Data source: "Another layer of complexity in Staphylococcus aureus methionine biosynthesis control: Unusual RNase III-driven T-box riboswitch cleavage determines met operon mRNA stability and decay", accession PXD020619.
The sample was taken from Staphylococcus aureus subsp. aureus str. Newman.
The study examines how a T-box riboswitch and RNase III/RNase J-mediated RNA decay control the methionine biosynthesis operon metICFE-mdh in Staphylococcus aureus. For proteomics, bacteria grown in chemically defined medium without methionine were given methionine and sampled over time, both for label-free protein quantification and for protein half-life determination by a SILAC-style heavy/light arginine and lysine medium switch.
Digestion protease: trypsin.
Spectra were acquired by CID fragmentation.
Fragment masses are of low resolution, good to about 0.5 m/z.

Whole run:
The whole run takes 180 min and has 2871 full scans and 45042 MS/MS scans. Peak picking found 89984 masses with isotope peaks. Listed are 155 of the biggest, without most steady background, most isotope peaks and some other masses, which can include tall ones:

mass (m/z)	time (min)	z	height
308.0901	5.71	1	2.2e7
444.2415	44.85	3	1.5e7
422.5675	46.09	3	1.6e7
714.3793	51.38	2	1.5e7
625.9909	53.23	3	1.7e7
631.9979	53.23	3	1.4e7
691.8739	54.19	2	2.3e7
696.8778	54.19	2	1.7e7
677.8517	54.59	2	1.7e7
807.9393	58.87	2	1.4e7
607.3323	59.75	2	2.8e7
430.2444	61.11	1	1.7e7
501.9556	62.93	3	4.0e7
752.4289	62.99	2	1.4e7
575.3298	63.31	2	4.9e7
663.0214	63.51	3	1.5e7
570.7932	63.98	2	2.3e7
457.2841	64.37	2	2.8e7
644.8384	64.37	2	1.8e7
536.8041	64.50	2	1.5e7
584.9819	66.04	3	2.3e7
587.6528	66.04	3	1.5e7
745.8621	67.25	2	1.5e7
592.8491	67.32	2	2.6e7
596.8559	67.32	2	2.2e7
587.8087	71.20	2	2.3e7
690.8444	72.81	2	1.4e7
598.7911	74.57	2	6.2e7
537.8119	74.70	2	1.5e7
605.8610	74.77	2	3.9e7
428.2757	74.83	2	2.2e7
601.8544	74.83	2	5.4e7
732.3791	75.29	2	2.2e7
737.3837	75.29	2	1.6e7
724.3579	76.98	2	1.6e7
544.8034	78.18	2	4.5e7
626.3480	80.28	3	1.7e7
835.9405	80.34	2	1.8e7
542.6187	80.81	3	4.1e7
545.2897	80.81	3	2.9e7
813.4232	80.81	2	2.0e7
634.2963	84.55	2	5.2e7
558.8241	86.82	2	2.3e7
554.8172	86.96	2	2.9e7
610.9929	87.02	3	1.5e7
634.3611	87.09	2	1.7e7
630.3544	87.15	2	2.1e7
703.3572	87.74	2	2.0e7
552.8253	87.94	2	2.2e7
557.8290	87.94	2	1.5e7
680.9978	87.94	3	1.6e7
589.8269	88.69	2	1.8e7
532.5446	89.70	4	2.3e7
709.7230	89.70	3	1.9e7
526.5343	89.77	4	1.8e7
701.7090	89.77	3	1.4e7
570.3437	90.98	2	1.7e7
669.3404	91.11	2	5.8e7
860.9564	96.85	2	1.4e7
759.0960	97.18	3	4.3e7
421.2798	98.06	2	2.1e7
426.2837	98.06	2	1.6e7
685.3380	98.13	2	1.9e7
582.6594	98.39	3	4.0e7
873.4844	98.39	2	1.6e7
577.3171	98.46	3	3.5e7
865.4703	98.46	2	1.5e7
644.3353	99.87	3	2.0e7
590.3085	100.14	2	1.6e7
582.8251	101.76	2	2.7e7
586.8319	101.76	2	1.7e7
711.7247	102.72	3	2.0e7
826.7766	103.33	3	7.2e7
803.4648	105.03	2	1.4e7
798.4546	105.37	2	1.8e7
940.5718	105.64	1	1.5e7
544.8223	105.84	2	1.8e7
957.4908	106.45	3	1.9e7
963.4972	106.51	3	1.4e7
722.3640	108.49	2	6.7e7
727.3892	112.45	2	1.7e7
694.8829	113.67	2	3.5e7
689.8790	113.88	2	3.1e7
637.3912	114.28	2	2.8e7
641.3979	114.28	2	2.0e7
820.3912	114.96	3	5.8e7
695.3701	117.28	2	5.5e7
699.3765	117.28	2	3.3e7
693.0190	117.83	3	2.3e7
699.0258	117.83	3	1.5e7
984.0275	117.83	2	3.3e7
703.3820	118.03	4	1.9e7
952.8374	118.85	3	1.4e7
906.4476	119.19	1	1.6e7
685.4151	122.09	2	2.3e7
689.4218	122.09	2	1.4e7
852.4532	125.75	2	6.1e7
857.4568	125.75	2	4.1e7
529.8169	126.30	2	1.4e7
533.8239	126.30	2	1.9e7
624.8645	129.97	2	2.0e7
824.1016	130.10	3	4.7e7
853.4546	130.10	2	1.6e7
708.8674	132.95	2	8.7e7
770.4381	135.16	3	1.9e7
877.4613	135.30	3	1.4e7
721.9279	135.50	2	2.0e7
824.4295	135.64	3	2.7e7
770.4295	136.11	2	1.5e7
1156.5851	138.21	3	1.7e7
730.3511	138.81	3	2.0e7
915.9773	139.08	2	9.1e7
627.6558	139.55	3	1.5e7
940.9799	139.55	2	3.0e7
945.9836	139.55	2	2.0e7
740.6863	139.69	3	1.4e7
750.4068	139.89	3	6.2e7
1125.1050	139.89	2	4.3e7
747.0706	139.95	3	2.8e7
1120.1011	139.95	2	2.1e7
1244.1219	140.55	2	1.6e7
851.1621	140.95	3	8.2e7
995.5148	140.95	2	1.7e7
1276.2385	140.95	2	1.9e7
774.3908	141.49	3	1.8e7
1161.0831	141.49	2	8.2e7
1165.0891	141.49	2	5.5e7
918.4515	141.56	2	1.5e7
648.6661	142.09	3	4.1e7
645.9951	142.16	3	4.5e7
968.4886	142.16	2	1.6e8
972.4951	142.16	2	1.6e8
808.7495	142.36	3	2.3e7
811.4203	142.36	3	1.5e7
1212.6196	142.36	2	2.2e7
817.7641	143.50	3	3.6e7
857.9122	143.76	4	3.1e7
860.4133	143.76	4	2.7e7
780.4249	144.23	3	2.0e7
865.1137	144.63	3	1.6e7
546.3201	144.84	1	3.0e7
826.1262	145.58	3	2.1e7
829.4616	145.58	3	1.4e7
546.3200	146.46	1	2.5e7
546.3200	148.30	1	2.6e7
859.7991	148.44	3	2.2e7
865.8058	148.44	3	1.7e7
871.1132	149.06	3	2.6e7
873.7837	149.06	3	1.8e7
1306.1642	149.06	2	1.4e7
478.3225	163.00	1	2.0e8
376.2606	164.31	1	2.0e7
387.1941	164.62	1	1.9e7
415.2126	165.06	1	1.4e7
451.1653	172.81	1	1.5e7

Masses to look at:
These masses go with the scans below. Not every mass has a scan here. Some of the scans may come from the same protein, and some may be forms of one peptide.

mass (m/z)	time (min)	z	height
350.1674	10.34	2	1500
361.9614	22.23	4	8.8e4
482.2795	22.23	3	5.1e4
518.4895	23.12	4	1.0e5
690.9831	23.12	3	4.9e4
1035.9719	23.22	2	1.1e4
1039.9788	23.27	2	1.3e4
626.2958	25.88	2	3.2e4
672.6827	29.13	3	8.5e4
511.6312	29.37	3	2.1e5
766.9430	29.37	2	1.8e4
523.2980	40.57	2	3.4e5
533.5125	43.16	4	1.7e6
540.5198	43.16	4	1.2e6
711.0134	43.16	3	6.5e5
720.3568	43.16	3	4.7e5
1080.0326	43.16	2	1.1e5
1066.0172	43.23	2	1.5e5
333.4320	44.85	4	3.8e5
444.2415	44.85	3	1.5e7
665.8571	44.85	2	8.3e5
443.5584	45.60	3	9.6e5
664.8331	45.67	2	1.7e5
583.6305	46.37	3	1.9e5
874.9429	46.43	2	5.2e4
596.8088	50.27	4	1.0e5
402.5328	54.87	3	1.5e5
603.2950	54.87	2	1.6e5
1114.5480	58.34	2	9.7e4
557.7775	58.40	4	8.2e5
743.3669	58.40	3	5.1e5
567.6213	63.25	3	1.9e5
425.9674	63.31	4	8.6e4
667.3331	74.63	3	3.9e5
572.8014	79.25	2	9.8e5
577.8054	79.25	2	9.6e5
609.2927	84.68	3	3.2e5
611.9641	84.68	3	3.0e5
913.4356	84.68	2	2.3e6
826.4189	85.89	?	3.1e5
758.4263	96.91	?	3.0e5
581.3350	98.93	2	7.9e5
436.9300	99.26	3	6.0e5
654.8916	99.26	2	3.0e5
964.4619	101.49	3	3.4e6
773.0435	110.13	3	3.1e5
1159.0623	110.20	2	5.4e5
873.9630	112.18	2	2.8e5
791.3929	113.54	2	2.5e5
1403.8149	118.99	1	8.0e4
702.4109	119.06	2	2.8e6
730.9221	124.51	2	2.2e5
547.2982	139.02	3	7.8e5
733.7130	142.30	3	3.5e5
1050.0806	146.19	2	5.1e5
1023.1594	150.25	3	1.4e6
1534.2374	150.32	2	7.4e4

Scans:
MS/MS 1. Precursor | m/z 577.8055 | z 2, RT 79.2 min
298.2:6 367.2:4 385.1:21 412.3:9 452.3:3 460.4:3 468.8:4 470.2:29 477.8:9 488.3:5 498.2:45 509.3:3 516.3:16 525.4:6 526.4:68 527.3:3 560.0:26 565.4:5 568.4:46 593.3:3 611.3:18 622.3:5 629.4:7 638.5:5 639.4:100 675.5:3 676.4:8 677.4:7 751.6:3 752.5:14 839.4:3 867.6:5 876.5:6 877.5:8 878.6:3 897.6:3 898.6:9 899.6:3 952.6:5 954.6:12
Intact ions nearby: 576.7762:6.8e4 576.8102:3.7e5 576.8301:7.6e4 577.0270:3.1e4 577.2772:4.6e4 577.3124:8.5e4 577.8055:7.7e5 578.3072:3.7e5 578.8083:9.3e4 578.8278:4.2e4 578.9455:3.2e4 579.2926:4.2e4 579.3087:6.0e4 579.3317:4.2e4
Best hit: EASDIINNLR[Label:13C(6)15N(4)]
Match confidence: firm, 99%
Ion assignments:
- 298.2: y2
- 385.1: b4-H2O
- 412.3: y3
- 477.8: y8++
- 488.3: a5
- 498.2: b5-H2O
- 509.3: y4-NH3
- 516.3: b5
- 526.4: y4
- 527.3: y4 M+1
- 568.4: precursor-H2O++
- 611.3: b6-H2O
- 622.3: y5-NH3
- 629.4: b6
- 639.4: y5
- 752.5: y6
- 839.4: b8-H2O
- 867.6: y7
- 952.6: b9-H2O
- 954.6: y8

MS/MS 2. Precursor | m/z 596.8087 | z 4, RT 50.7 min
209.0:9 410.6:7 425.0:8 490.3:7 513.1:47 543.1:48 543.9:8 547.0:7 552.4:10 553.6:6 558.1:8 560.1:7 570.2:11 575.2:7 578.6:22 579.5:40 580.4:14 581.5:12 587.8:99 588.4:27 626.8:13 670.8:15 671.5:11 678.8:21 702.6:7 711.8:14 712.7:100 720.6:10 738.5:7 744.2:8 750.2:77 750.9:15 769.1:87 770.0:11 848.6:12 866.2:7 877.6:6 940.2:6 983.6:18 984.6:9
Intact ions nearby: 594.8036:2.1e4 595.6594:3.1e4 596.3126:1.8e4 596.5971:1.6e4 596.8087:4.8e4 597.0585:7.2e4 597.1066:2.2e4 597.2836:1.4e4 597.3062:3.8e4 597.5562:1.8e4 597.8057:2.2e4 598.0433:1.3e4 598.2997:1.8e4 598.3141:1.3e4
Best hit: K[Label:13C(6)15N(2)]LTGVFGHPVSDR[Label:13C(6)15N(4)]ENSMTAGPR[Label:13C(6)15N(4)]
Match confidence: firm, 99%
Ion assignments:
- 425.0: b8++
- 490.3: b5-NH3
- 513.1: y14+++
- 626.8: y17+++
- 670.8: y12++
- 678.8: y19+++
- 712.7: y20+++
- 720.6: y13++
- 750.2: y21+++
- 769.1: y14++
- 848.6: b8
- 866.2: y16++

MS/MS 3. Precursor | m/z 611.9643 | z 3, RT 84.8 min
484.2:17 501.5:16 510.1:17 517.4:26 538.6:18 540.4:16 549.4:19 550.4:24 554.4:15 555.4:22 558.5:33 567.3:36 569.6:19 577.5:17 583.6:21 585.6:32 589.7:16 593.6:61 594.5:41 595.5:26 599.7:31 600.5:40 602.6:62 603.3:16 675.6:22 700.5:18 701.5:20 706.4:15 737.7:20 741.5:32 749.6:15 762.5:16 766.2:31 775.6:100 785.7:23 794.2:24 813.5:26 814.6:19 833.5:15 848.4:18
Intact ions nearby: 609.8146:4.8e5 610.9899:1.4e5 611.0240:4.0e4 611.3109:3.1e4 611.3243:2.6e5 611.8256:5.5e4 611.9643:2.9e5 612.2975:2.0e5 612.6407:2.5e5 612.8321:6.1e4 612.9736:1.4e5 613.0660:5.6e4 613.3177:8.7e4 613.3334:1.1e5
Best hit: IFTNTANAMEGVTDDVK[Label:13C(6)15N(2)]
Match confidence: tentative, 50%
Not ruled out: anything else - tentative, 50%
Ion assignments:
- 484.2: y4
- 501.5: y9++
- 593.6: y11++
- 741.5: y7
- 833.5: b8

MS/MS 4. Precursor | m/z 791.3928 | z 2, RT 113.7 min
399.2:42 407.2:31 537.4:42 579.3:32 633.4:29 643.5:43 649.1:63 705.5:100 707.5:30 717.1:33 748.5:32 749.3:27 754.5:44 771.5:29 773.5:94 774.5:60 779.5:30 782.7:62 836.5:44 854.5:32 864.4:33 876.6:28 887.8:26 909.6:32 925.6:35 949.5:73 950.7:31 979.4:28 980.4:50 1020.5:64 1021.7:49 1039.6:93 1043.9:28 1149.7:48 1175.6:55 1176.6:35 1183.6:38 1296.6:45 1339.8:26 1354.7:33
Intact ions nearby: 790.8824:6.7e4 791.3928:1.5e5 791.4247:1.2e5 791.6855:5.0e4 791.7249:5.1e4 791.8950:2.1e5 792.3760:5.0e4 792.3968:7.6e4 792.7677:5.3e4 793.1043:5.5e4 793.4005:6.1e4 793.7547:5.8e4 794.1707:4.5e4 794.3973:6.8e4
Best hit: [Carbamidomethyl]-DLFEAIEKGDYPK
Match confidence: good, 90%
Ion assignments:
- 407.2: y3
- 579.3: y5
- 633.4: b5
- 649.1: y11++
- 705.5: y12++
- 707.5: y6
- 782.7: precursor-H2O++
- 836.5: y7
- 949.5: y8
- 950.7: y8 M+1
- 1020.5: y9
- 1021.7: y9 M+1
- 1149.7: y10
- 1175.6: b10
- 1176.6: b10 M+1
- 1296.6: y11

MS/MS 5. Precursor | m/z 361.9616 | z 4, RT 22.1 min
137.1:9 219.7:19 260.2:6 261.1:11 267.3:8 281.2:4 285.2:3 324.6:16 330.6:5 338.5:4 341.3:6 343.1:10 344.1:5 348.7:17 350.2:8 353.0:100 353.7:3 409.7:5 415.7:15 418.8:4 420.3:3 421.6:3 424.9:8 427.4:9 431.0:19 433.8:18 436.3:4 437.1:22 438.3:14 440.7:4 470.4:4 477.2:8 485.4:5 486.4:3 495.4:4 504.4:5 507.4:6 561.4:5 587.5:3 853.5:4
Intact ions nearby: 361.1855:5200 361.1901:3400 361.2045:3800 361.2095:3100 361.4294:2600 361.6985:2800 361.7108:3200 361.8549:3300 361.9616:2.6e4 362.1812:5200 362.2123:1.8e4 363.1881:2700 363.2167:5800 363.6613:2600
Best hit: K[Label:13C(6)15N(2)]R[Label:13C(6)15N(4)]EFYEK[Label:13C(6)15N(2)]PSVK[Label:13C(6)15N(2)]
Match confidence: firm, 99%
Ion assignments:
- 137.1: y1-H2O
- 219.7: y4++
- 285.2: b2-H2O
- 341.3: y3
- 343.1: y6-H2O++
- 420.3: y4-H2O
- 427.4: b6-H2O++
- 431.0: b10+++ or y10-H2O+++
- 433.8: y7++
- 436.3: b6++
- 437.1: y10+++
- 438.3: y4
- 504.4: b7++
- 507.4: y8++
- 561.4: b4-H2O

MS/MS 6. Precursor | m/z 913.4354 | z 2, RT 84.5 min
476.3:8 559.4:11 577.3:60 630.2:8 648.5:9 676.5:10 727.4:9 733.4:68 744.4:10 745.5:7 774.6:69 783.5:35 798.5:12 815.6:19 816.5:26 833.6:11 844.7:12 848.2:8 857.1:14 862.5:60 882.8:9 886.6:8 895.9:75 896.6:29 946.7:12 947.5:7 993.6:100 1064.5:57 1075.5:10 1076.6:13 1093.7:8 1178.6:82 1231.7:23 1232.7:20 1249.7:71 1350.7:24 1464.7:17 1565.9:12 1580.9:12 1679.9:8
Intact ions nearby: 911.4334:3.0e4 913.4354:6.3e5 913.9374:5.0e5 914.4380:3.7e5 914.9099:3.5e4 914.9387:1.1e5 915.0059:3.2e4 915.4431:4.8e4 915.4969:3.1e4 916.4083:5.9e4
Best hit: IFTNTANAMEGVTDDVK
Match confidence: firm, 99%
Ion assignments:
- 476.3: y4 or b4
- 559.4: b5-H2O or y5-H2O
- 577.3: y5 or b5
- 648.5: b6
- 676.5: y6
- 733.4: y7
- 744.4: b7-H2O
- 774.6: y15-H2O++
- 783.5: y15++
- 815.6: b8-H2O
- 816.5: b8-NH3
- 833.6: b8
- 848.2: y16-H2O++
- 857.1: y16++
- 862.5: y8
- 993.6: y9
- 1064.5: y10
- 1075.5: b10-H2O
- 1076.6: b10-NH3
- 1093.7: b10
- 1178.6: y11
- 1231.7: b12-H2O or y12-H2O
- 1249.7: y12
- 1350.7: y13 or b13
- 1464.7: y14
- 1565.9: y15
- 1580.9: b15
- 1679.9: b16

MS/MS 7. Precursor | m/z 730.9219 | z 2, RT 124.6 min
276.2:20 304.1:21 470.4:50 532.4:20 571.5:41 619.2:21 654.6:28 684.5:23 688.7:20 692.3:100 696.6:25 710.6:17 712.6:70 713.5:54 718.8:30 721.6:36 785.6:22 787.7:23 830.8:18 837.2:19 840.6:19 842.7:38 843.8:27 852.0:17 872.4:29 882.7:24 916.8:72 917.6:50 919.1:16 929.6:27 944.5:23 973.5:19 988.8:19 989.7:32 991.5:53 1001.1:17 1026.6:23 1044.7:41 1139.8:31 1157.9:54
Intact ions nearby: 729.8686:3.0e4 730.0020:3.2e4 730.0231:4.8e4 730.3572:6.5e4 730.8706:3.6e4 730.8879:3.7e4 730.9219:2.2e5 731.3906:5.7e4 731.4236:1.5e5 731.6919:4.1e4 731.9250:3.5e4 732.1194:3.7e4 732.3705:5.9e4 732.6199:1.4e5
Best hit: [Carbamidomethyl]-VFLDSGTLTPLLK
Match confidence: tentative, 60%
Not ruled out: anything else - tentative, 40%
Ion assignments:
- 276.2: a2
- 304.1: b2
- 470.4: y4
- 532.4: b4
- 571.5: y5
- 684.5: y6
- 785.6: y7
- 842.7: y8
- 929.6: y9
- 973.5: b9-H2O
- 991.5: b9
- 1026.6: y10-H2O
- 1044.7: y10
- 1157.9: y11

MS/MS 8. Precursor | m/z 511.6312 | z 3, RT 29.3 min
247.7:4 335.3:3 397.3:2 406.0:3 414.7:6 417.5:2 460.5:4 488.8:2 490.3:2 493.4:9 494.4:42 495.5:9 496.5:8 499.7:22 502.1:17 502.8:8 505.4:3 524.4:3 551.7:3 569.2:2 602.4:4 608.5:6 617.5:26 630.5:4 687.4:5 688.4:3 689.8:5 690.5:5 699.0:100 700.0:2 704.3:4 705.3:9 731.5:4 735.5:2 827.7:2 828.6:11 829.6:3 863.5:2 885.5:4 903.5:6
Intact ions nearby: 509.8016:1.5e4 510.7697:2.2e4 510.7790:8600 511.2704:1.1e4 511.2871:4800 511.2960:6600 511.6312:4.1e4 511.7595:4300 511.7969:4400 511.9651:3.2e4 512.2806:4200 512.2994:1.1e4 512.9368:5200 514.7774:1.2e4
Best hit: K[Label:13C(6)15N(2)]YNQYPTK[Label:13C(6)15N(2)]PVIR[Label:13C(6)15N(4)]
Match confidence: firm, 99%
Ion assignments:
- 247.7: y4++
- 494.4: y4
- 495.5: y4 M+1
- 524.4: b4-H2O
- 617.5: y10++
- 630.5: y5
- 687.4: b5-H2O
- 699.0: y11++
- 705.3: b5
- 731.5: y6
- 828.6: y7
- 829.6: y7 M+1
- 885.5: b7-H2O
- 903.5: b7

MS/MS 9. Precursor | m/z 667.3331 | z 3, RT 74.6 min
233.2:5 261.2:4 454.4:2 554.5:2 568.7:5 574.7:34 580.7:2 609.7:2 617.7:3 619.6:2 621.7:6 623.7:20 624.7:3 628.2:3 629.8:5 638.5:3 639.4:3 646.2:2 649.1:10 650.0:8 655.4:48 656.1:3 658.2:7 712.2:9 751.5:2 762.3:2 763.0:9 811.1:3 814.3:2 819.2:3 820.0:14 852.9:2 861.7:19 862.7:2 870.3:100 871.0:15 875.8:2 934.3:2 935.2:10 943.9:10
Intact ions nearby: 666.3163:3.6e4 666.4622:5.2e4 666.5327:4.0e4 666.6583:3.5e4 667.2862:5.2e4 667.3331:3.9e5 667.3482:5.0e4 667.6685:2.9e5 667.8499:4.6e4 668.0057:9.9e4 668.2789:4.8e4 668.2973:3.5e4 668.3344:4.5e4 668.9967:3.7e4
Best hit: IFTNTANAMEGVTDDVK[Label:13C(6)15N(2)]R[Label:13C(6)15N(4)]
Match confidence: firm, 99%
Ion assignments:
- 233.2: a2
- 261.2: b2
- 454.4: y8++
- 712.2: y13++
- 751.5: y6
- 762.3: b7
- 763.0: y14++
- 820.0: y15++
- 861.7: y16-H2O++
- 870.3: y16++
- 935.2: y17-H2O++
- 943.9: y17++

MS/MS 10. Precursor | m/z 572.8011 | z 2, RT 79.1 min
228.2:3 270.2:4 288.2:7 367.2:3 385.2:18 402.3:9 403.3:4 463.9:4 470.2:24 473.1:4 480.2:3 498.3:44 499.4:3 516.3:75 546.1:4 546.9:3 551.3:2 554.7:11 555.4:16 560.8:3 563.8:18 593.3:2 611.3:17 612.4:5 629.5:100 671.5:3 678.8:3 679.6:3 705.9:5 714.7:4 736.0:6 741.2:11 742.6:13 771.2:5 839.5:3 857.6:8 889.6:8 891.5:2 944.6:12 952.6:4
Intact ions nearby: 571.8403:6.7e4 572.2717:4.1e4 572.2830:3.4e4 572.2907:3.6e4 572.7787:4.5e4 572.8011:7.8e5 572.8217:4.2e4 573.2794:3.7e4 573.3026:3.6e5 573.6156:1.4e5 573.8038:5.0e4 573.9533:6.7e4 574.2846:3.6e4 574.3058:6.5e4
Compared with scan 1, the neutral mass is about 10.01 Da lighter. Moved by the same mass: scan 1's y3 to 402.3, y5 to 629.5, y6 to 742.6, y8 to 944.6.
Best hit: EASDIINNLR
Match confidence: firm, 99%
Ion assignments:
- 270.2: b3-H2O
- 385.2: b4-H2O
- 402.3: y3
- 403.3: b4
- 498.3: b5-H2O or y4-H2O
- 516.3: y4 or b5
- 563.8: precursor-H2O++
- 611.3: b6-H2O
- 629.5: y5
- 742.6: y6
- 944.6: y8
- 952.6: b9-H2O

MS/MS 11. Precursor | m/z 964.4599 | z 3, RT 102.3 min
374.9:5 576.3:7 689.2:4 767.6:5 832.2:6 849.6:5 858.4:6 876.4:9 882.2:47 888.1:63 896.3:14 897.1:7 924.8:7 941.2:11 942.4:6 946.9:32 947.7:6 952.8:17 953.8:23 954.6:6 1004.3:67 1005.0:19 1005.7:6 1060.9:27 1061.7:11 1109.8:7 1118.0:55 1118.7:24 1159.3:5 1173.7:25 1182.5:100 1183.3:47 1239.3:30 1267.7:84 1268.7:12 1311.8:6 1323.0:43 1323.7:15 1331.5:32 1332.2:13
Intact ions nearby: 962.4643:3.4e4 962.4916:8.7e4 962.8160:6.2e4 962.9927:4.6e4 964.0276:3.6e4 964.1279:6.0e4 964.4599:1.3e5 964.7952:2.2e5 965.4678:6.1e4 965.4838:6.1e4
Best hit: TQQGIENLTDEEAAEIIATDRDSSQ[Deamidated]R
Match confidence: tentative, 45%
Not ruled out: anything else - tentative, 55%
Ion assignments:
- 576.3: y5-NH3
- 767.6: y14++
- 832.2: y15++
- 896.3: y16++
- 953.8: y17++
- 1004.3: y18++
- 1005.7: b19-H2O++
- 1060.9: y19++
- 1118.0: y20++
- 1173.7: y21-H2O++
- 1182.5: y21++
- 1239.3: y22++
- 1267.7: y23++
- 1331.5: y24++

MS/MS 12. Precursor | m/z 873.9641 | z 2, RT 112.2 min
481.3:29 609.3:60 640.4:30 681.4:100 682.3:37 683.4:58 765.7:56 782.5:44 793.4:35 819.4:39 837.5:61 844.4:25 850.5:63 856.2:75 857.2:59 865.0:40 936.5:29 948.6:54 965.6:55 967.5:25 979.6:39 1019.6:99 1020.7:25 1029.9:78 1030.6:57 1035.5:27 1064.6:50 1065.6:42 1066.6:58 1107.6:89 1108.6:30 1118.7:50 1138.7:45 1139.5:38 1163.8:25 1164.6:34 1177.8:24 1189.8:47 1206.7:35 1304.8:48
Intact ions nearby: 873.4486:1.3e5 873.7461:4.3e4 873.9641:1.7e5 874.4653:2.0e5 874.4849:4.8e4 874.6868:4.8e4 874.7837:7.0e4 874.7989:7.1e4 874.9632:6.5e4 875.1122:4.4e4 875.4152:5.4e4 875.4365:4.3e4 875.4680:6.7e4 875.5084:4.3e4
Best hit: [Delta:H(2)C(2)]-ALLNNMVQGVSQGYVK
Match confidence: speculative, 35%
Not ruled out: anything else - fair, 65%
Ion assignments:
- 681.4: y6
- 682.3: y6 M+1
- 683.4: b6
- 782.5: b7
- 837.5: y8
- 865.0: precursor-H2O++
- 965.6: y9
- 967.5: b9
- 1064.6: y10
- 1065.6: y10 M+1
- 1066.6: b10

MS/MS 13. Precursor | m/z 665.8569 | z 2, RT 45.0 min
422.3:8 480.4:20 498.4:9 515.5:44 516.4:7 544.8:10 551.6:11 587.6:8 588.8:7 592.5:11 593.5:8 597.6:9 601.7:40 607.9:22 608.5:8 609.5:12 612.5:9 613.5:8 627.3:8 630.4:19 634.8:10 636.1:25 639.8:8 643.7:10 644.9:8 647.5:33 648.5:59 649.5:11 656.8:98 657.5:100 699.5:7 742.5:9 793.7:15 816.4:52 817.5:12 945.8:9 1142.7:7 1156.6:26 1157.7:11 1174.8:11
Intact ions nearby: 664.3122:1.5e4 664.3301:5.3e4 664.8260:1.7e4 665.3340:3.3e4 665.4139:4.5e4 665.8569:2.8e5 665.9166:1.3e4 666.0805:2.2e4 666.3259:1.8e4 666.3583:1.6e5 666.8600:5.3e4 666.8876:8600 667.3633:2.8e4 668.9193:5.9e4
Best hit: KNESLEDALRR
Match confidence: firm, 99%
Ion assignments:
- 480.4: y8++
- 498.4: y4-NH3
- 515.5: y4
- 516.4: y4 M+1
- 544.8: y9++
- 601.7: y10++
- 630.4: y5
- 656.8: precursor-H2O++
- 742.5: y6-NH3
- 816.4: b7
- 817.5: b7 M+1
- 1156.6: b10
- 1157.7: b10 M+1

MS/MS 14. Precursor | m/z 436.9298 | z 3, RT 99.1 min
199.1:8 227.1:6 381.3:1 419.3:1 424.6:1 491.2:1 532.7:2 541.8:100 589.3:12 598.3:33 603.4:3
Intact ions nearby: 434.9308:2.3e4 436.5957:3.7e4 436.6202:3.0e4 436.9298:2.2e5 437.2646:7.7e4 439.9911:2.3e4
Best hit: LLTDAYK[Label:13C(6)15N(2)]DLLK[Label:13C(6)15N(2)]
Match confidence: good, 90%
Ion assignments:
- 199.1: a2
- 227.1: b2
- 381.3: y3
- 541.8: y9++
- 589.3: y10-H2O++
- 598.3: y10++

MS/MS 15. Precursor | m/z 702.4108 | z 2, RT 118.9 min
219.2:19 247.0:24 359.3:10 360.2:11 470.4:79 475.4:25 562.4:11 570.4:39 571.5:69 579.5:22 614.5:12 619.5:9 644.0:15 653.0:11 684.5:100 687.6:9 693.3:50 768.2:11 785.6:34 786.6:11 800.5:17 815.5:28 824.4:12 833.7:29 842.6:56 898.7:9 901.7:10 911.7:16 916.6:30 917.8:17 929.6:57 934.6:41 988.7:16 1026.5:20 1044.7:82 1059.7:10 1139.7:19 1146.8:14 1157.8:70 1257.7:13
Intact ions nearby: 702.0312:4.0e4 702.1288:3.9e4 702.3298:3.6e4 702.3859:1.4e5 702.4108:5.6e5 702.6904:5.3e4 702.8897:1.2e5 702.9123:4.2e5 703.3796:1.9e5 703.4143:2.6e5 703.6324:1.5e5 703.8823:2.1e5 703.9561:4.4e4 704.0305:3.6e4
Best hit: VFLDSGTLTPLLK
Match confidence: firm, 99%
Ion assignments:
- 219.2: a2
- 360.2: b3
- 470.4: y4
- 475.4: b4
- 562.4: b5
- 570.4: y11-H2O++
- 571.5: y5
- 579.5: y11++
- 619.5: b6
- 644.0: y12-H2O++
- 653.0: y12++
- 684.5: y6
- 693.3: precursor-H2O++
- 785.6: y7
- 786.6: y7 M+1
- 815.5: b8-H2O
- 833.7: b8
- 842.6: y8
- 911.7: y9-H2O
- 916.6: b9-H2O
- 929.6: y9
- 934.6: b9
- 1044.7: y10
- 1139.7: y11-H2O
- 1157.8: y11
- 1257.7: b12

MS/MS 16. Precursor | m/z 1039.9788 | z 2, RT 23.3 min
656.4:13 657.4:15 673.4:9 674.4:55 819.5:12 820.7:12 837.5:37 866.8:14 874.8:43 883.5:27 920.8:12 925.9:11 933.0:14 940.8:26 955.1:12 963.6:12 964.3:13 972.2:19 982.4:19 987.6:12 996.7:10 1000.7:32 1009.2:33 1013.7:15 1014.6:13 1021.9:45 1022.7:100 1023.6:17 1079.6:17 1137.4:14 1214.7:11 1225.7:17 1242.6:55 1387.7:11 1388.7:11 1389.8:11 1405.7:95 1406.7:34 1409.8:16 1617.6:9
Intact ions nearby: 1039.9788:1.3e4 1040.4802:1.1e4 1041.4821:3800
Best hit: VVDNNQGGGTHYYPNNHGK[Label:13C(6)15N(2)]
Match confidence: good, 90%
Ion assignments:
- 656.4: y6-H2O
- 657.4: y6-NH3
- 674.4: y6
- 819.5: y7-H2O
- 837.5: y7
- 883.5: y16++
- 1000.7: y8
- 1079.6: b11
- 1242.6: b12
- 1387.7: b13-H2O
- 1388.7: b13-NH3
- 1389.8: b13-NH3 M+1
- 1405.7: b13
- 1406.7: b13 M+1
- 1409.8: y13

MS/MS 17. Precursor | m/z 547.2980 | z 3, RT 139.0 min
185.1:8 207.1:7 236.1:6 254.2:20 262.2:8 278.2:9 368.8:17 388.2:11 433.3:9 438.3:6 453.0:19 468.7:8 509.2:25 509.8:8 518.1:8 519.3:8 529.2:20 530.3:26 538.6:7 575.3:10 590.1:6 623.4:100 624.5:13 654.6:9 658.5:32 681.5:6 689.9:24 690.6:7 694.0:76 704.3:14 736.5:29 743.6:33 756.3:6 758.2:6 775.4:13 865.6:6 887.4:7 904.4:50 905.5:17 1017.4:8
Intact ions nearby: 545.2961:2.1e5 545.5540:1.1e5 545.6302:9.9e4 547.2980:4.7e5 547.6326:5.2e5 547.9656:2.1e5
Best hit: NFAEIEAEIANLAVK[Label:13C(6)15N(2)]
Match confidence: firm, 99%
Ion assignments:
- 236.1: y2-H2O
- 254.2: y2
- 262.2: b2
- 368.8: y7++
- 388.2: b7++
- 433.3: y8++
- 438.3: y4
- 453.0: b8++
- 468.7: y9++
- 509.2: b9++
- 575.3: b5
- 590.1: y11++
- 623.4: y6
- 624.5: y6 M+1
- 654.6: y12++
- 658.5: b12++
- 689.9: y13++
- 694.0: b13++
- 704.3: b6
- 736.5: y7
- 743.6: b14++
- 775.4: b7
- 865.6: y8
- 887.4: b8-NH3
- 904.4: b8
- 905.5: b8 M+1
- 1017.4: b9

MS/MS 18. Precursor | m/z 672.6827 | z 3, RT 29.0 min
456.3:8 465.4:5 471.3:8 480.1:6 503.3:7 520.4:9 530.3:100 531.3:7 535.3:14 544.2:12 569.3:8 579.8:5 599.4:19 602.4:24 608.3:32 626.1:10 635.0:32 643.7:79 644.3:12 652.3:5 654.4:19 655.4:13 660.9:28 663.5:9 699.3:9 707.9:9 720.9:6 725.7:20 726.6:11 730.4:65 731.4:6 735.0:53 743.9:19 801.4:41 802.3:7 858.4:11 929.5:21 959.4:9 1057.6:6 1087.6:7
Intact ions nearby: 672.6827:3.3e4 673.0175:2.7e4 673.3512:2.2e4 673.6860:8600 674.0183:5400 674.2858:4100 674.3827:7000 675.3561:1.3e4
Best hit: KSSAEVQQTQQASIPASQK
Match confidence: firm, 99%
Ion assignments:
- 456.3: y9-H2O++
- 465.4: y9++
- 471.3: b9-H2O++
- 503.3: b5
- 520.4: y10-H2O++
- 530.3: y5
- 531.3: y5 M+1
- 535.3: b10-H2O++
- 544.2: b10++
- 579.8: y11++
- 599.4: b11-H2O++
- 602.4: b6
- 608.3: b11++
- 635.0: b12-H2O++ or y12-H2O++
- 643.7: y12++ or b12++
- 707.9: y13++
- 730.4: y7 or b7
- 735.0: b14-H2O++
- 743.9: b14++
- 801.4: y8
- 802.3: y8 M+1
- 858.4: b8
- 929.5: y9
- 959.4: b9
- 1057.6: y10
- 1087.6: b10

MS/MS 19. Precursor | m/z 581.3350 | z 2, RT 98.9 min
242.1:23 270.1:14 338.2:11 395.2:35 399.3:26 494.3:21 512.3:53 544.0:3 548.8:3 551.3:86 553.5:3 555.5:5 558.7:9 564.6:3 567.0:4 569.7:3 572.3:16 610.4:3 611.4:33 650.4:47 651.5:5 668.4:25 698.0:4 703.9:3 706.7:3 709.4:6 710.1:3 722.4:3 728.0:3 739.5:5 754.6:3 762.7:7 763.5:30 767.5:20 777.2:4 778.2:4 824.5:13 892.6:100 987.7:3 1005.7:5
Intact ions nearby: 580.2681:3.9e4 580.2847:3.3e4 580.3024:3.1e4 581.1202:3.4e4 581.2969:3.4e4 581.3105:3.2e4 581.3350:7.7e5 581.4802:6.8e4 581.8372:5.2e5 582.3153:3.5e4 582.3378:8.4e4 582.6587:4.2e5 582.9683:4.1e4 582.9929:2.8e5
Best hit: [Carbamidomethyl]-VLELVGVGYR
Match confidence: good, 90%
Ion assignments:
- 242.1: a2
- 270.1: b2
- 338.2: y2
- 395.2: y3
- 399.3: b3
- 494.3: y4 or b4-H2O
- 512.3: b4
- 551.3: y5
- 572.3: precursor-H2O++
- 611.4: b5
- 650.4: y6
- 651.5: y6 M+1
- 668.4: b6
- 739.5: a7
- 763.5: y7
- 767.5: b7
- 824.5: b8
- 892.6: y8
- 1005.7: y9

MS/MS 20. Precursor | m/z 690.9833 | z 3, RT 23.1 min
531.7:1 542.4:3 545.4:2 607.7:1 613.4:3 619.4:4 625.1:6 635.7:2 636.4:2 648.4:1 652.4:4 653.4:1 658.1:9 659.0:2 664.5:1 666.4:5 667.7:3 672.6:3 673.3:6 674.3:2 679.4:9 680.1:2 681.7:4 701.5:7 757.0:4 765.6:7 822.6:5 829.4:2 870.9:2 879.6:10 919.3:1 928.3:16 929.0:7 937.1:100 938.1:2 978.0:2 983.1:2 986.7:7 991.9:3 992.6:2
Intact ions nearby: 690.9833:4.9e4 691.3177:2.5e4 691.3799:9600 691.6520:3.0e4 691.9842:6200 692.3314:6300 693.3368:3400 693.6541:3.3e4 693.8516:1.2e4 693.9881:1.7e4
Compared with scan 16, the neutral mass is about 8.01 Da lighter. Shifted by that mass, divided by the ion's charge: scan 16's y6 to 666.4, y7 to 829.4, y16++ to 879.6.
Best hit: VVDNNQGGGTHYYPNNHGK
Match confidence: firm, 99%
Ion assignments:
- 542.4: b5
- 658.1: y18+++
- 666.4: y6
- 701.5: y13++
- 765.6: y14++
- 822.6: y15++
- 829.4: y7
- 879.6: y16++
- 928.3: y17-H2O++ or y17-NH3++
- 937.1: y17++
- 986.7: y18++

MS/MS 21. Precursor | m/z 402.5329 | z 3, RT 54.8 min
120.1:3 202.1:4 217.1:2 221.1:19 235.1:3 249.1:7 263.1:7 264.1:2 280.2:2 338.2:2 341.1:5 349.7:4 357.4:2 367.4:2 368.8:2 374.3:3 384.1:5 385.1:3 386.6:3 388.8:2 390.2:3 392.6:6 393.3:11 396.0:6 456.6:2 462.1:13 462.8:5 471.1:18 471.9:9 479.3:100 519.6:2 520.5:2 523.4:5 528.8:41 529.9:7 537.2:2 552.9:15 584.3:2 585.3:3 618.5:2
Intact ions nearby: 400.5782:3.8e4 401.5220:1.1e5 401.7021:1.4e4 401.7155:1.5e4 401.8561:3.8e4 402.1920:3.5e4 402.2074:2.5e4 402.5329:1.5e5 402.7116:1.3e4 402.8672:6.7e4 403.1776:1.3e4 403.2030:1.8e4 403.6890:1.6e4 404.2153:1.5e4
Best hit: TFYEQFKDK
Match confidence: good, 95%
Ion assignments:
- 120.1: imm. F
- 221.1: a2
- 249.1: b2
- 390.2: y3
- 479.3: y7++
- 552.9: y8++

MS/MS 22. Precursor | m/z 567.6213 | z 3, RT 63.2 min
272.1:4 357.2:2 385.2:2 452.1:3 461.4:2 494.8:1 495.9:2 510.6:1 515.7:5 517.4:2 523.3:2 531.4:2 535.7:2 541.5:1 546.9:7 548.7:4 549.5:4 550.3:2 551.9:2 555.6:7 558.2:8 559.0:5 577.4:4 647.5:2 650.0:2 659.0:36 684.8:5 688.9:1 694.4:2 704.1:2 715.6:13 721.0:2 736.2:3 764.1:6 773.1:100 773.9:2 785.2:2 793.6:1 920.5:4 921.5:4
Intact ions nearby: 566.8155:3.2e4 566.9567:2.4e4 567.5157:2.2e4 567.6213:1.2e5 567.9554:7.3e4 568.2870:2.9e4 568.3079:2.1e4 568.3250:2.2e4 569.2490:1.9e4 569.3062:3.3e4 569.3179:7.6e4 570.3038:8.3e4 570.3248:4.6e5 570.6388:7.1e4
Best hit: GVDIYYISDRDKEK
Match confidence: good, 90%
Ion assignments:
- 272.1: b3
- 495.9: y8++
- 577.4: y9++
- 659.0: y10++
- 715.6: y11++
- 773.1: y12++

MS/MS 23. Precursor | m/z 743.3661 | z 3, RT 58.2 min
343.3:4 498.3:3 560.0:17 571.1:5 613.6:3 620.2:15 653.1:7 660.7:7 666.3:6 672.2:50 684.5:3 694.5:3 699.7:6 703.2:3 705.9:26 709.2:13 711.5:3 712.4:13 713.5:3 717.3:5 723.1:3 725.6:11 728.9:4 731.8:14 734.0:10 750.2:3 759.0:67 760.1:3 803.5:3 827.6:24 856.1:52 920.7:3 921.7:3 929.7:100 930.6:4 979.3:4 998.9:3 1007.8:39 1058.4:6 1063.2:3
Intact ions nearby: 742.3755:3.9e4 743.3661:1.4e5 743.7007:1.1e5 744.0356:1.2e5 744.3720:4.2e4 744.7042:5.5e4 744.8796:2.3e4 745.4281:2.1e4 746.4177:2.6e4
Best hit: LTGVFGHPVSDRENSMTAGPR
Match confidence: firm, 99%
Ion assignments:
- 343.3: a4
- 560.0: y10++
- 620.2: y17+++
- 660.7: y12++
- 672.2: y19+++
- 705.9: y20+++
- 712.4: b7
- 713.5: b7 M+1
- 759.0: y14++
- 827.6: y15++
- 856.1: y16++
- 929.7: y17++
- 1007.8: y19++

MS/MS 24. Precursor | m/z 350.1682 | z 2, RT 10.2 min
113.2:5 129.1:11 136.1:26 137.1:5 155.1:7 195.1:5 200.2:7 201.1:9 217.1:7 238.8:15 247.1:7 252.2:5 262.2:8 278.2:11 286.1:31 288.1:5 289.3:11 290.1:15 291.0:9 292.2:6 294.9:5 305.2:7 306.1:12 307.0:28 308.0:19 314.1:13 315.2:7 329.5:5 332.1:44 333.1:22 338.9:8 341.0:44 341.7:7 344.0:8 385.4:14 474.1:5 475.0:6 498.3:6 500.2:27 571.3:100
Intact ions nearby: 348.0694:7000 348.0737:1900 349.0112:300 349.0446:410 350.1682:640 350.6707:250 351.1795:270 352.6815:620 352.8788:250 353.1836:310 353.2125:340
Best hit: GAADAER[Label:13C(6)15N(4)]
Match confidence: good, 95%
Ion assignments:
- 129.1: b2
- 200.2: b3
- 286.1: y5++
- 314.1: y2
- 315.2: b4
- 341.0: precursor-H2O++
- 385.4: y3
- 500.2: y4
- 571.3: y5

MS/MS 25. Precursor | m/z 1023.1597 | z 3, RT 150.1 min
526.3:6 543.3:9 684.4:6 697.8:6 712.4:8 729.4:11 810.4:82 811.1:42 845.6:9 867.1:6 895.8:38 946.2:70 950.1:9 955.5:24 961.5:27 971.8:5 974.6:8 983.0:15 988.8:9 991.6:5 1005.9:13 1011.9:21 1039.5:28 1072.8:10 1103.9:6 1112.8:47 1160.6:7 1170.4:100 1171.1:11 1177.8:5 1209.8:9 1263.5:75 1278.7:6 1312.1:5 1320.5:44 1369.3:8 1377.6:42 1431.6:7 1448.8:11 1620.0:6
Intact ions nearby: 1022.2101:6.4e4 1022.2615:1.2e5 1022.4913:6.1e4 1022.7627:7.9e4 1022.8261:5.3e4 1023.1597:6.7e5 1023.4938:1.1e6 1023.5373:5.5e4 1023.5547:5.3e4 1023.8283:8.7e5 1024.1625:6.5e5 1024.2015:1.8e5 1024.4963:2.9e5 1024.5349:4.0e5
Best hit: DAQNNWDFWTGLPEALHQVTILMSDR[Label:13C(6)15N(4)]
Match confidence: firm, 99%
Ion assignments:
- 526.3: b5-NH3
- 543.3: b5
- 697.8: y12++
- 712.4: b6-NH3
- 729.4: b6
- 810.4: y14++
- 845.6: y7
- 867.1: y15++
- 895.8: y16++
- 946.2: y17++
- 955.5: y24-H2O+++
- 961.5: y24+++
- 974.6: b8-NH3
- 991.6: b8
- 1039.5: y18++
- 1072.8: y9
- 1112.8: y19++
- 1160.6: b9-NH3
- 1170.4: y20++
- 1177.8: b9
- 1209.8: y10
- 1263.5: y21++
- 1278.7: b10
- 1320.5: y22++
- 1377.6: y23++
- 1431.6: b12-NH3
- 1448.8: b12
- 1620.0: y14

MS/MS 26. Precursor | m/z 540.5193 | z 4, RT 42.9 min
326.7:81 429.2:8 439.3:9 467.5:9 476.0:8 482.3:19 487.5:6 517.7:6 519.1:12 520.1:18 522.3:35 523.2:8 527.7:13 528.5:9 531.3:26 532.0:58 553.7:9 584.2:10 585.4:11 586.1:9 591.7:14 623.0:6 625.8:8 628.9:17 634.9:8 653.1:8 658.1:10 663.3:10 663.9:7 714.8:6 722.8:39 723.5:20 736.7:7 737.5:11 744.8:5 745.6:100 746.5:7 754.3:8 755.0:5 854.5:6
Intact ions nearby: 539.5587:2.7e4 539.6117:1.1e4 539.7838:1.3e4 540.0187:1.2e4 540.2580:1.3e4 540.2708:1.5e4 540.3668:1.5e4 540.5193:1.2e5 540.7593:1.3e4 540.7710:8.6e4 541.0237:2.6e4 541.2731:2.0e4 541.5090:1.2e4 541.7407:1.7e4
Best hit: QEENTIEVVR[Label:13C(6)15N(4)]PSDSK[Label:13C(6)15N(2)]EDR[Label:13C(6)15N(4)]
Match confidence: firm, 99%
Ion assignments:
- 326.7: y5++
- 429.2: y3
- 520.1: y13+++
- 584.2: b5-H2O
- 634.9: y16+++
- 722.8: y12++
- 745.6: b13-H2O++
- 754.3: b13++
- 854.5: y7

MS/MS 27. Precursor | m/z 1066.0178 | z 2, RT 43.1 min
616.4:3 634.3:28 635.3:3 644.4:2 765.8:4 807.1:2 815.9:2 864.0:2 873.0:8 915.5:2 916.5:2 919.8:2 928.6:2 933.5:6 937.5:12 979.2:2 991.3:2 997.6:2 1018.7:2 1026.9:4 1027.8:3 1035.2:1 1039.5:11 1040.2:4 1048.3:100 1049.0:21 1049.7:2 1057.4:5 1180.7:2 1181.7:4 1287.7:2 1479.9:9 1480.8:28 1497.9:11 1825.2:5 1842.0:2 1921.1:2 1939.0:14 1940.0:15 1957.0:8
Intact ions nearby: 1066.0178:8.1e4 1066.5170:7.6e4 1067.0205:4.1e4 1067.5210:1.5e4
Best hit: QEENTIEVVRPSDSKEDR
Match confidence: firm, 99%
Ion assignments:
- 616.4: y5-H2O
- 634.3: y5
- 635.3: y5 M+1
- 765.8: y13++
- 873.0: y15++
- 928.6: y16-H2O++
- 933.5: y8
- 937.5: y16++
- 979.2: b17++
- 1180.7: b10-H2O
- 1181.7: b10-NH3
- 1287.7: y11
- 1479.9: b13-H2O
- 1480.8: b13-NH3
- 1497.9: b13
- 1842.0: b16
- 1939.0: b17-H2O
- 1957.0: b17

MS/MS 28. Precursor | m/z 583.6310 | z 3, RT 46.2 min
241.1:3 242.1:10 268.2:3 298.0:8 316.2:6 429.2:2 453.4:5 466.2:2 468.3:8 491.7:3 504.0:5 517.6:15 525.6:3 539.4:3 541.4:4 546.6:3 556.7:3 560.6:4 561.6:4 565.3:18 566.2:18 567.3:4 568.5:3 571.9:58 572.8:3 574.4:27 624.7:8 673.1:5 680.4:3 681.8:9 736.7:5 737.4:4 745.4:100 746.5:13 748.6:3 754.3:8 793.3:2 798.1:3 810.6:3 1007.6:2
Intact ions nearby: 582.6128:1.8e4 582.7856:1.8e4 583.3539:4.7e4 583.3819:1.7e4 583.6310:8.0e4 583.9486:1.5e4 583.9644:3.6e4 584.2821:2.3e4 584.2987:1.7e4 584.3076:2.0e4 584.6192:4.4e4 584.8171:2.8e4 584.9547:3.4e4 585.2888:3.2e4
Best hit: QEENTIEVVR[Label:13C(6)15N(4)]PSDSK[Label:13C(6)15N(2)]
Match confidence: firm, 99%
Ion assignments:
- 241.1: b2-NH3
- 242.1: y2
- 453.4: y8++
- 517.6: y9++
- 565.3: y10-H2O++
- 574.4: y10++
- 681.8: y12++
- 745.4: b13-H2O++
- 754.3: b13++
- 798.1: b14++

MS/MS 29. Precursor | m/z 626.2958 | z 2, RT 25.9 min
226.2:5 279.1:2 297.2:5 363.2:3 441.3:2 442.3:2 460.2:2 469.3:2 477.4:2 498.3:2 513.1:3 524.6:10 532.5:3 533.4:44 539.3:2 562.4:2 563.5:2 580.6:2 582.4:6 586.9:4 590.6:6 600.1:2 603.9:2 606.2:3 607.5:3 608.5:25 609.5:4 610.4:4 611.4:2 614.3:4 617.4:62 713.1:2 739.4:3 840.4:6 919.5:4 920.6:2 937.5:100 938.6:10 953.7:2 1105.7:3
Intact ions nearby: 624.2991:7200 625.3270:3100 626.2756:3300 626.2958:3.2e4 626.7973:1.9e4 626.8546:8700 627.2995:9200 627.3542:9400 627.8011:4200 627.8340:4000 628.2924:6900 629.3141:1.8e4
Best hit: ADKPTDFNSEK
Match confidence: firm, 99%
Ion assignments:
- 297.2: b3-H2O
- 363.2: y3
- 477.4: y4
- 524.6: y9-H2O++
- 533.4: y9++
- 606.2: y5-H2O
- 610.4: b6-H2O
- 617.4: precursor-H2O++
- 739.4: y6
- 840.4: y7
- 919.5: y8-H2O
- 920.6: y8-H2O M+1
- 937.5: y8
- 938.6: y8 M+1
- 1105.7: b10

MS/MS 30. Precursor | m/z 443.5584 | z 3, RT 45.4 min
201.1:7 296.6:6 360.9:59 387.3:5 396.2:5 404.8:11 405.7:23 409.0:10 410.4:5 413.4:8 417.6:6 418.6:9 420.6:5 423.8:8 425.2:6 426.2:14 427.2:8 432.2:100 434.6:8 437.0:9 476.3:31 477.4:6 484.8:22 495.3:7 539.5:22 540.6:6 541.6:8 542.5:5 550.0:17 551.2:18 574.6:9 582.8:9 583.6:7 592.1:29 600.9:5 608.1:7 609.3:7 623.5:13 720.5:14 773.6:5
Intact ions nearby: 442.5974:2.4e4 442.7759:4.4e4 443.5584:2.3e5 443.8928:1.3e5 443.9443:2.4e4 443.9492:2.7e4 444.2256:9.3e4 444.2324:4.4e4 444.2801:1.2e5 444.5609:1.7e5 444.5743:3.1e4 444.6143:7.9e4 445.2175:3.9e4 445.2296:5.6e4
Best hit: NHKDNPFDLTK
Match confidence: firm, 99%
Ion assignments:
- 360.9: y6++
- 405.7: y10+++
- 409.0: y7-H2O++
- 476.3: y4
- 477.4: y4 M+1
- 484.8: b8++
- 495.3: b4
- 539.5: y9++
- 541.6: b9++
- 582.8: b10-H2O++
- 592.1: b10++
- 608.1: y10++
- 609.3: b5
- 623.5: y5
- 720.5: y6

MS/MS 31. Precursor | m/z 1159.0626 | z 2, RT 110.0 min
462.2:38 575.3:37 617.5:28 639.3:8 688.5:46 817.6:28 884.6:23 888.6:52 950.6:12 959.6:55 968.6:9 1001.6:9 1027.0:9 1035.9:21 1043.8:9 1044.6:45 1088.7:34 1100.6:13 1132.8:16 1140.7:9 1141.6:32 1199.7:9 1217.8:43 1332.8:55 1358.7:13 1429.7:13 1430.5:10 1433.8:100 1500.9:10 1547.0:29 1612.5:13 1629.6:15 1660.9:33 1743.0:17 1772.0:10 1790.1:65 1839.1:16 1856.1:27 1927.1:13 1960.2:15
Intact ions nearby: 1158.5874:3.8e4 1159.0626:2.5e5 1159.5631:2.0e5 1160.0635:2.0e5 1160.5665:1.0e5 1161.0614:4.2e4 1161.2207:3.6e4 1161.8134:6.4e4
Best hit: TQQGIENLTDEEAAEIIATDR
Match confidence: firm, 99%
Ion assignments:
- 462.2: y4
- 575.3: y5
- 639.3: b6-H2O
- 688.5: y6
- 817.6: y7
- 884.6: b8
- 888.6: y8
- 959.6: y9
- 968.6: b9-NH3
- 1035.9: y19-H2O++
- 1044.6: y19++
- 1088.7: y10
- 1100.6: b10
- 1199.7: y11-H2O
- 1217.8: y11
- 1332.8: y12
- 1358.7: b12
- 1429.7: b13
- 1430.5: b13 M+1
- 1433.8: y13
- 1500.9: b14
- 1547.0: y14
- 1660.9: y15
- 1743.0: b16
- 1772.0: y16-H2O
- 1790.1: y16
- 1839.1: b17-NH3
- 1856.1: b17
- 1927.1: b18
- 1960.2: y18

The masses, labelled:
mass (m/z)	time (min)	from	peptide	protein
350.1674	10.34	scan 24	GAADAER[Label:13C(6)15N(4)]	katA
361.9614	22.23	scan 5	K[Label:13C(6)15N(2)]R[Label:13C(6)15N(4)]EFYEK[Label:13C(6)15N(2)]PSVK[Label:13C(6)15N(2)]	rpsU
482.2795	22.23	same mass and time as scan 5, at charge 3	K[Label:13C(6)15N(2)]R[Label:13C(6)15N(4)]EFYEK[Label:13C(6)15N(2)]PSVK[Label:13C(6)15N(2)]	rpsU
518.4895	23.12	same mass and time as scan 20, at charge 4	VVDNNQGGGTHYYPNNHGK	katA (or a close relative)
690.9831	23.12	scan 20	VVDNNQGGGTHYYPNNHGK	katA (or a close relative)
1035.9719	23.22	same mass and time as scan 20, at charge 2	VVDNNQGGGTHYYPNNHGK	katA (or a close relative)
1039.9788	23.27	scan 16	VVDNNQGGGTHYYPNNHGK[Label:13C(6)15N(2)]	katA (or a close relative)
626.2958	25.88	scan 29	ADKPTDFNSEK	prsA
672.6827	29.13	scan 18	KSSAEVQQTQQASIPASQK	5'-nucleotidase, lipoprotein e(P4) family protein (A0A0H3K5Z1)
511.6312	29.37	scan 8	K[Label:13C(6)15N(2)]YNQYPTK[Label:13C(6)15N(2)]PVIR[Label:13C(6)15N(4)]	odhB
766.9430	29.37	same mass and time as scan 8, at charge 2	K[Label:13C(6)15N(2)]YNQYPTK[Label:13C(6)15N(2)]PVIR[Label:13C(6)15N(4)]	odhB
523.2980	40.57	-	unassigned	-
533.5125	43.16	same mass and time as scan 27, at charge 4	QEENTIEVVRPSDSKEDR	rplF
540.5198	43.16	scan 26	QEENTIEVVR[Label:13C(6)15N(4)]PSDSK[Label:13C(6)15N(2)]EDR[Label:13C(6)15N(4)]	rplF
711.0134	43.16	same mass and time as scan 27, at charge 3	QEENTIEVVRPSDSKEDR	rplF
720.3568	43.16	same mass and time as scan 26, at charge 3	QEENTIEVVR[Label:13C(6)15N(4)]PSDSK[Label:13C(6)15N(2)]EDR[Label:13C(6)15N(4)]	rplF
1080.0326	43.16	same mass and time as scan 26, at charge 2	QEENTIEVVR[Label:13C(6)15N(4)]PSDSK[Label:13C(6)15N(2)]EDR[Label:13C(6)15N(4)]	rplF
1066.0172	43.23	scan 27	QEENTIEVVRPSDSKEDR	rplF
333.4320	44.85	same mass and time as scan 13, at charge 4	KNESLEDALRR	rpsU
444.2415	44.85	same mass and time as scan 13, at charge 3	KNESLEDALRR	rpsU
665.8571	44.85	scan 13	KNESLEDALRR	rpsU
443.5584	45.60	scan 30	NHKDNPFDLTK	katA (or a close relative)
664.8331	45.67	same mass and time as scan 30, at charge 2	NHKDNPFDLTK	katA (or a close relative)
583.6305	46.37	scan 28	QEENTIEVVR[Label:13C(6)15N(4)]PSDSK[Label:13C(6)15N(2)]	rplF
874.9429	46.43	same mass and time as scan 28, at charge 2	QEENTIEVVR[Label:13C(6)15N(4)]PSDSK[Label:13C(6)15N(2)]	rplF
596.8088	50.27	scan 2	K[Label:13C(6)15N(2)]LTGVFGHPVSDR[Label:13C(6)15N(4)]ENSMTAGPR[Label:13C(6)15N(4)]	katA (or a close relative)
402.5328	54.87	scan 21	TFYEQFKDK	xpt
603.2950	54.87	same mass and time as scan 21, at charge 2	TFYEQFKDK	xpt
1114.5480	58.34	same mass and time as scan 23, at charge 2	LTGVFGHPVSDRENSMTAGPR	katA (or a close relative)
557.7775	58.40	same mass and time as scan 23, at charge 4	LTGVFGHPVSDRENSMTAGPR	katA (or a close relative)
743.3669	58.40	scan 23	LTGVFGHPVSDRENSMTAGPR	katA (or a close relative)
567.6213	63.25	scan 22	GVDIYYISDRDKEK	5'-nucleotidase, lipoprotein e(P4) family protein (A0A0H3K5Z1)
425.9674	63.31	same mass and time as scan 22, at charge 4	GVDIYYISDRDKEK	5'-nucleotidase, lipoprotein e(P4) family protein (A0A0H3K5Z1)
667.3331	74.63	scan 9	IFTNTANAMEGVTDDVK[Label:13C(6)15N(2)]R[Label:13C(6)15N(4)]	katA
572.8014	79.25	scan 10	EASDIINNLR	sarZ
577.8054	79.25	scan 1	EASDIINNLR[Label:13C(6)15N(4)]	sarZ
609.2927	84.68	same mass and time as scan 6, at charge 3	IFTNTANAMEGVTDDVK	katA
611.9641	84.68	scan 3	IFTNTANAMEGVTDDVK[Label:13C(6)15N(2)] (only a guess)	katA, if the peptide is right
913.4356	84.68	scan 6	IFTNTANAMEGVTDDVK	katA
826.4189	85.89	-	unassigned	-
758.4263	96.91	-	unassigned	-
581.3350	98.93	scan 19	[Carbamidomethyl]-VLELVGVGYR	rplF
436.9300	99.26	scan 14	LLTDAYK[Label:13C(6)15N(2)]DLLK[Label:13C(6)15N(2)]	prsA
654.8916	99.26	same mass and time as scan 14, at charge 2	LLTDAYK[Label:13C(6)15N(2)]DLLK[Label:13C(6)15N(2)]	prsA
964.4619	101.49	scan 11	TQQGIENLTDEEAAEIIATDRDSSQ[Deamidated]R (only a guess)	katA, if the peptide is right
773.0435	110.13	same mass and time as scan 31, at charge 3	TQQGIENLTDEEAAEIIATDR	katA
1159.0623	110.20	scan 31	TQQGIENLTDEEAAEIIATDR	katA
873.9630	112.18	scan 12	[Delta:H(2)C(2)]-ALLNNMVQGVSQGYVK (only a guess)	rplF, if the peptide is right
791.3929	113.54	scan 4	[Carbamidomethyl]-DLFEAIEKGDYPK	katA (or a close relative)
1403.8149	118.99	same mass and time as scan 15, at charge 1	VFLDSGTLTPLLK	sarZ
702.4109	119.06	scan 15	VFLDSGTLTPLLK	sarZ
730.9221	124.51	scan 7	[Carbamidomethyl]-VFLDSGTLTPLLK (uncertain)	sarZ, if the peptide is right
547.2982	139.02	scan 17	NFAEIEAEIANLAVK[Label:13C(6)15N(2)]	odhB
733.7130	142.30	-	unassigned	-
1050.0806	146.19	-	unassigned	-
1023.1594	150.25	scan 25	DAQNNWDFWTGLPEALHQVTILMSDR[Label:13C(6)15N(4)]	katA (or a close relative)
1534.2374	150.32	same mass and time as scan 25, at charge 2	DAQNNWDFWTGLPEALHQVTILMSDR[Label:13C(6)15N(4)]	katA (or a close relative)

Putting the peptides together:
- Scans 1, 10 and 15: 2 peptides of HTH-type transcriptional regulator SarZ (sarZ, Q99RP3). These scans cover residues 62-74 and 126-135 of its 148 residues. Scan 7 may belong here too.
- Scans 2, 4, 6, 9, 16, 20, 23, 24, 25, 30 and 31: 10 peptides of Catalase (katA, Q99UE2). These scans cover residues 7-28, 102-108, 159-184, 219-239, 245-257, 272-282, 378-396 and 445-462 of its 505 residues. 6 of the peptides could also come from a close relative. Scans 3 and 11 may belong here too.
- Scans 5 and 13: 2 peptides of Small ribosomal subunit protein bS21 (rpsU, A6QHB8). These scans cover residues 8-18 and 34-44 of its 58 residues.
- Scans 8 and 17: 2 peptides of Dihydrolipoyllysine-residue succinyltransferase component of 2-oxoglutarate dehydrogenase complex (odhB, Q99U75). These scans cover residues 182-193 and 307-321 of its 422 residues.
- Scans 14 and 29: 2 peptides of Foldase protein PrsA (prsA, A6QI23). These scans cover residues 243-253 and 271-281 of its 320 residues.
- Scans 18 and 22: 2 peptides of 5'-nucleotidase, lipoprotein e(P4) family protein (NWMN_0249, A0A0H3K5Z1). These scans cover residues 32-50 and 155-168 of its 296 residues.
- Scans 19, 26, 27 and 28: 3 peptides of Large ribosomal subunit protein uL6 (rplF, A6QJ77). These scans cover residues 45-62 and 86-95 of its 178 residues. Scan 12 may belong here too.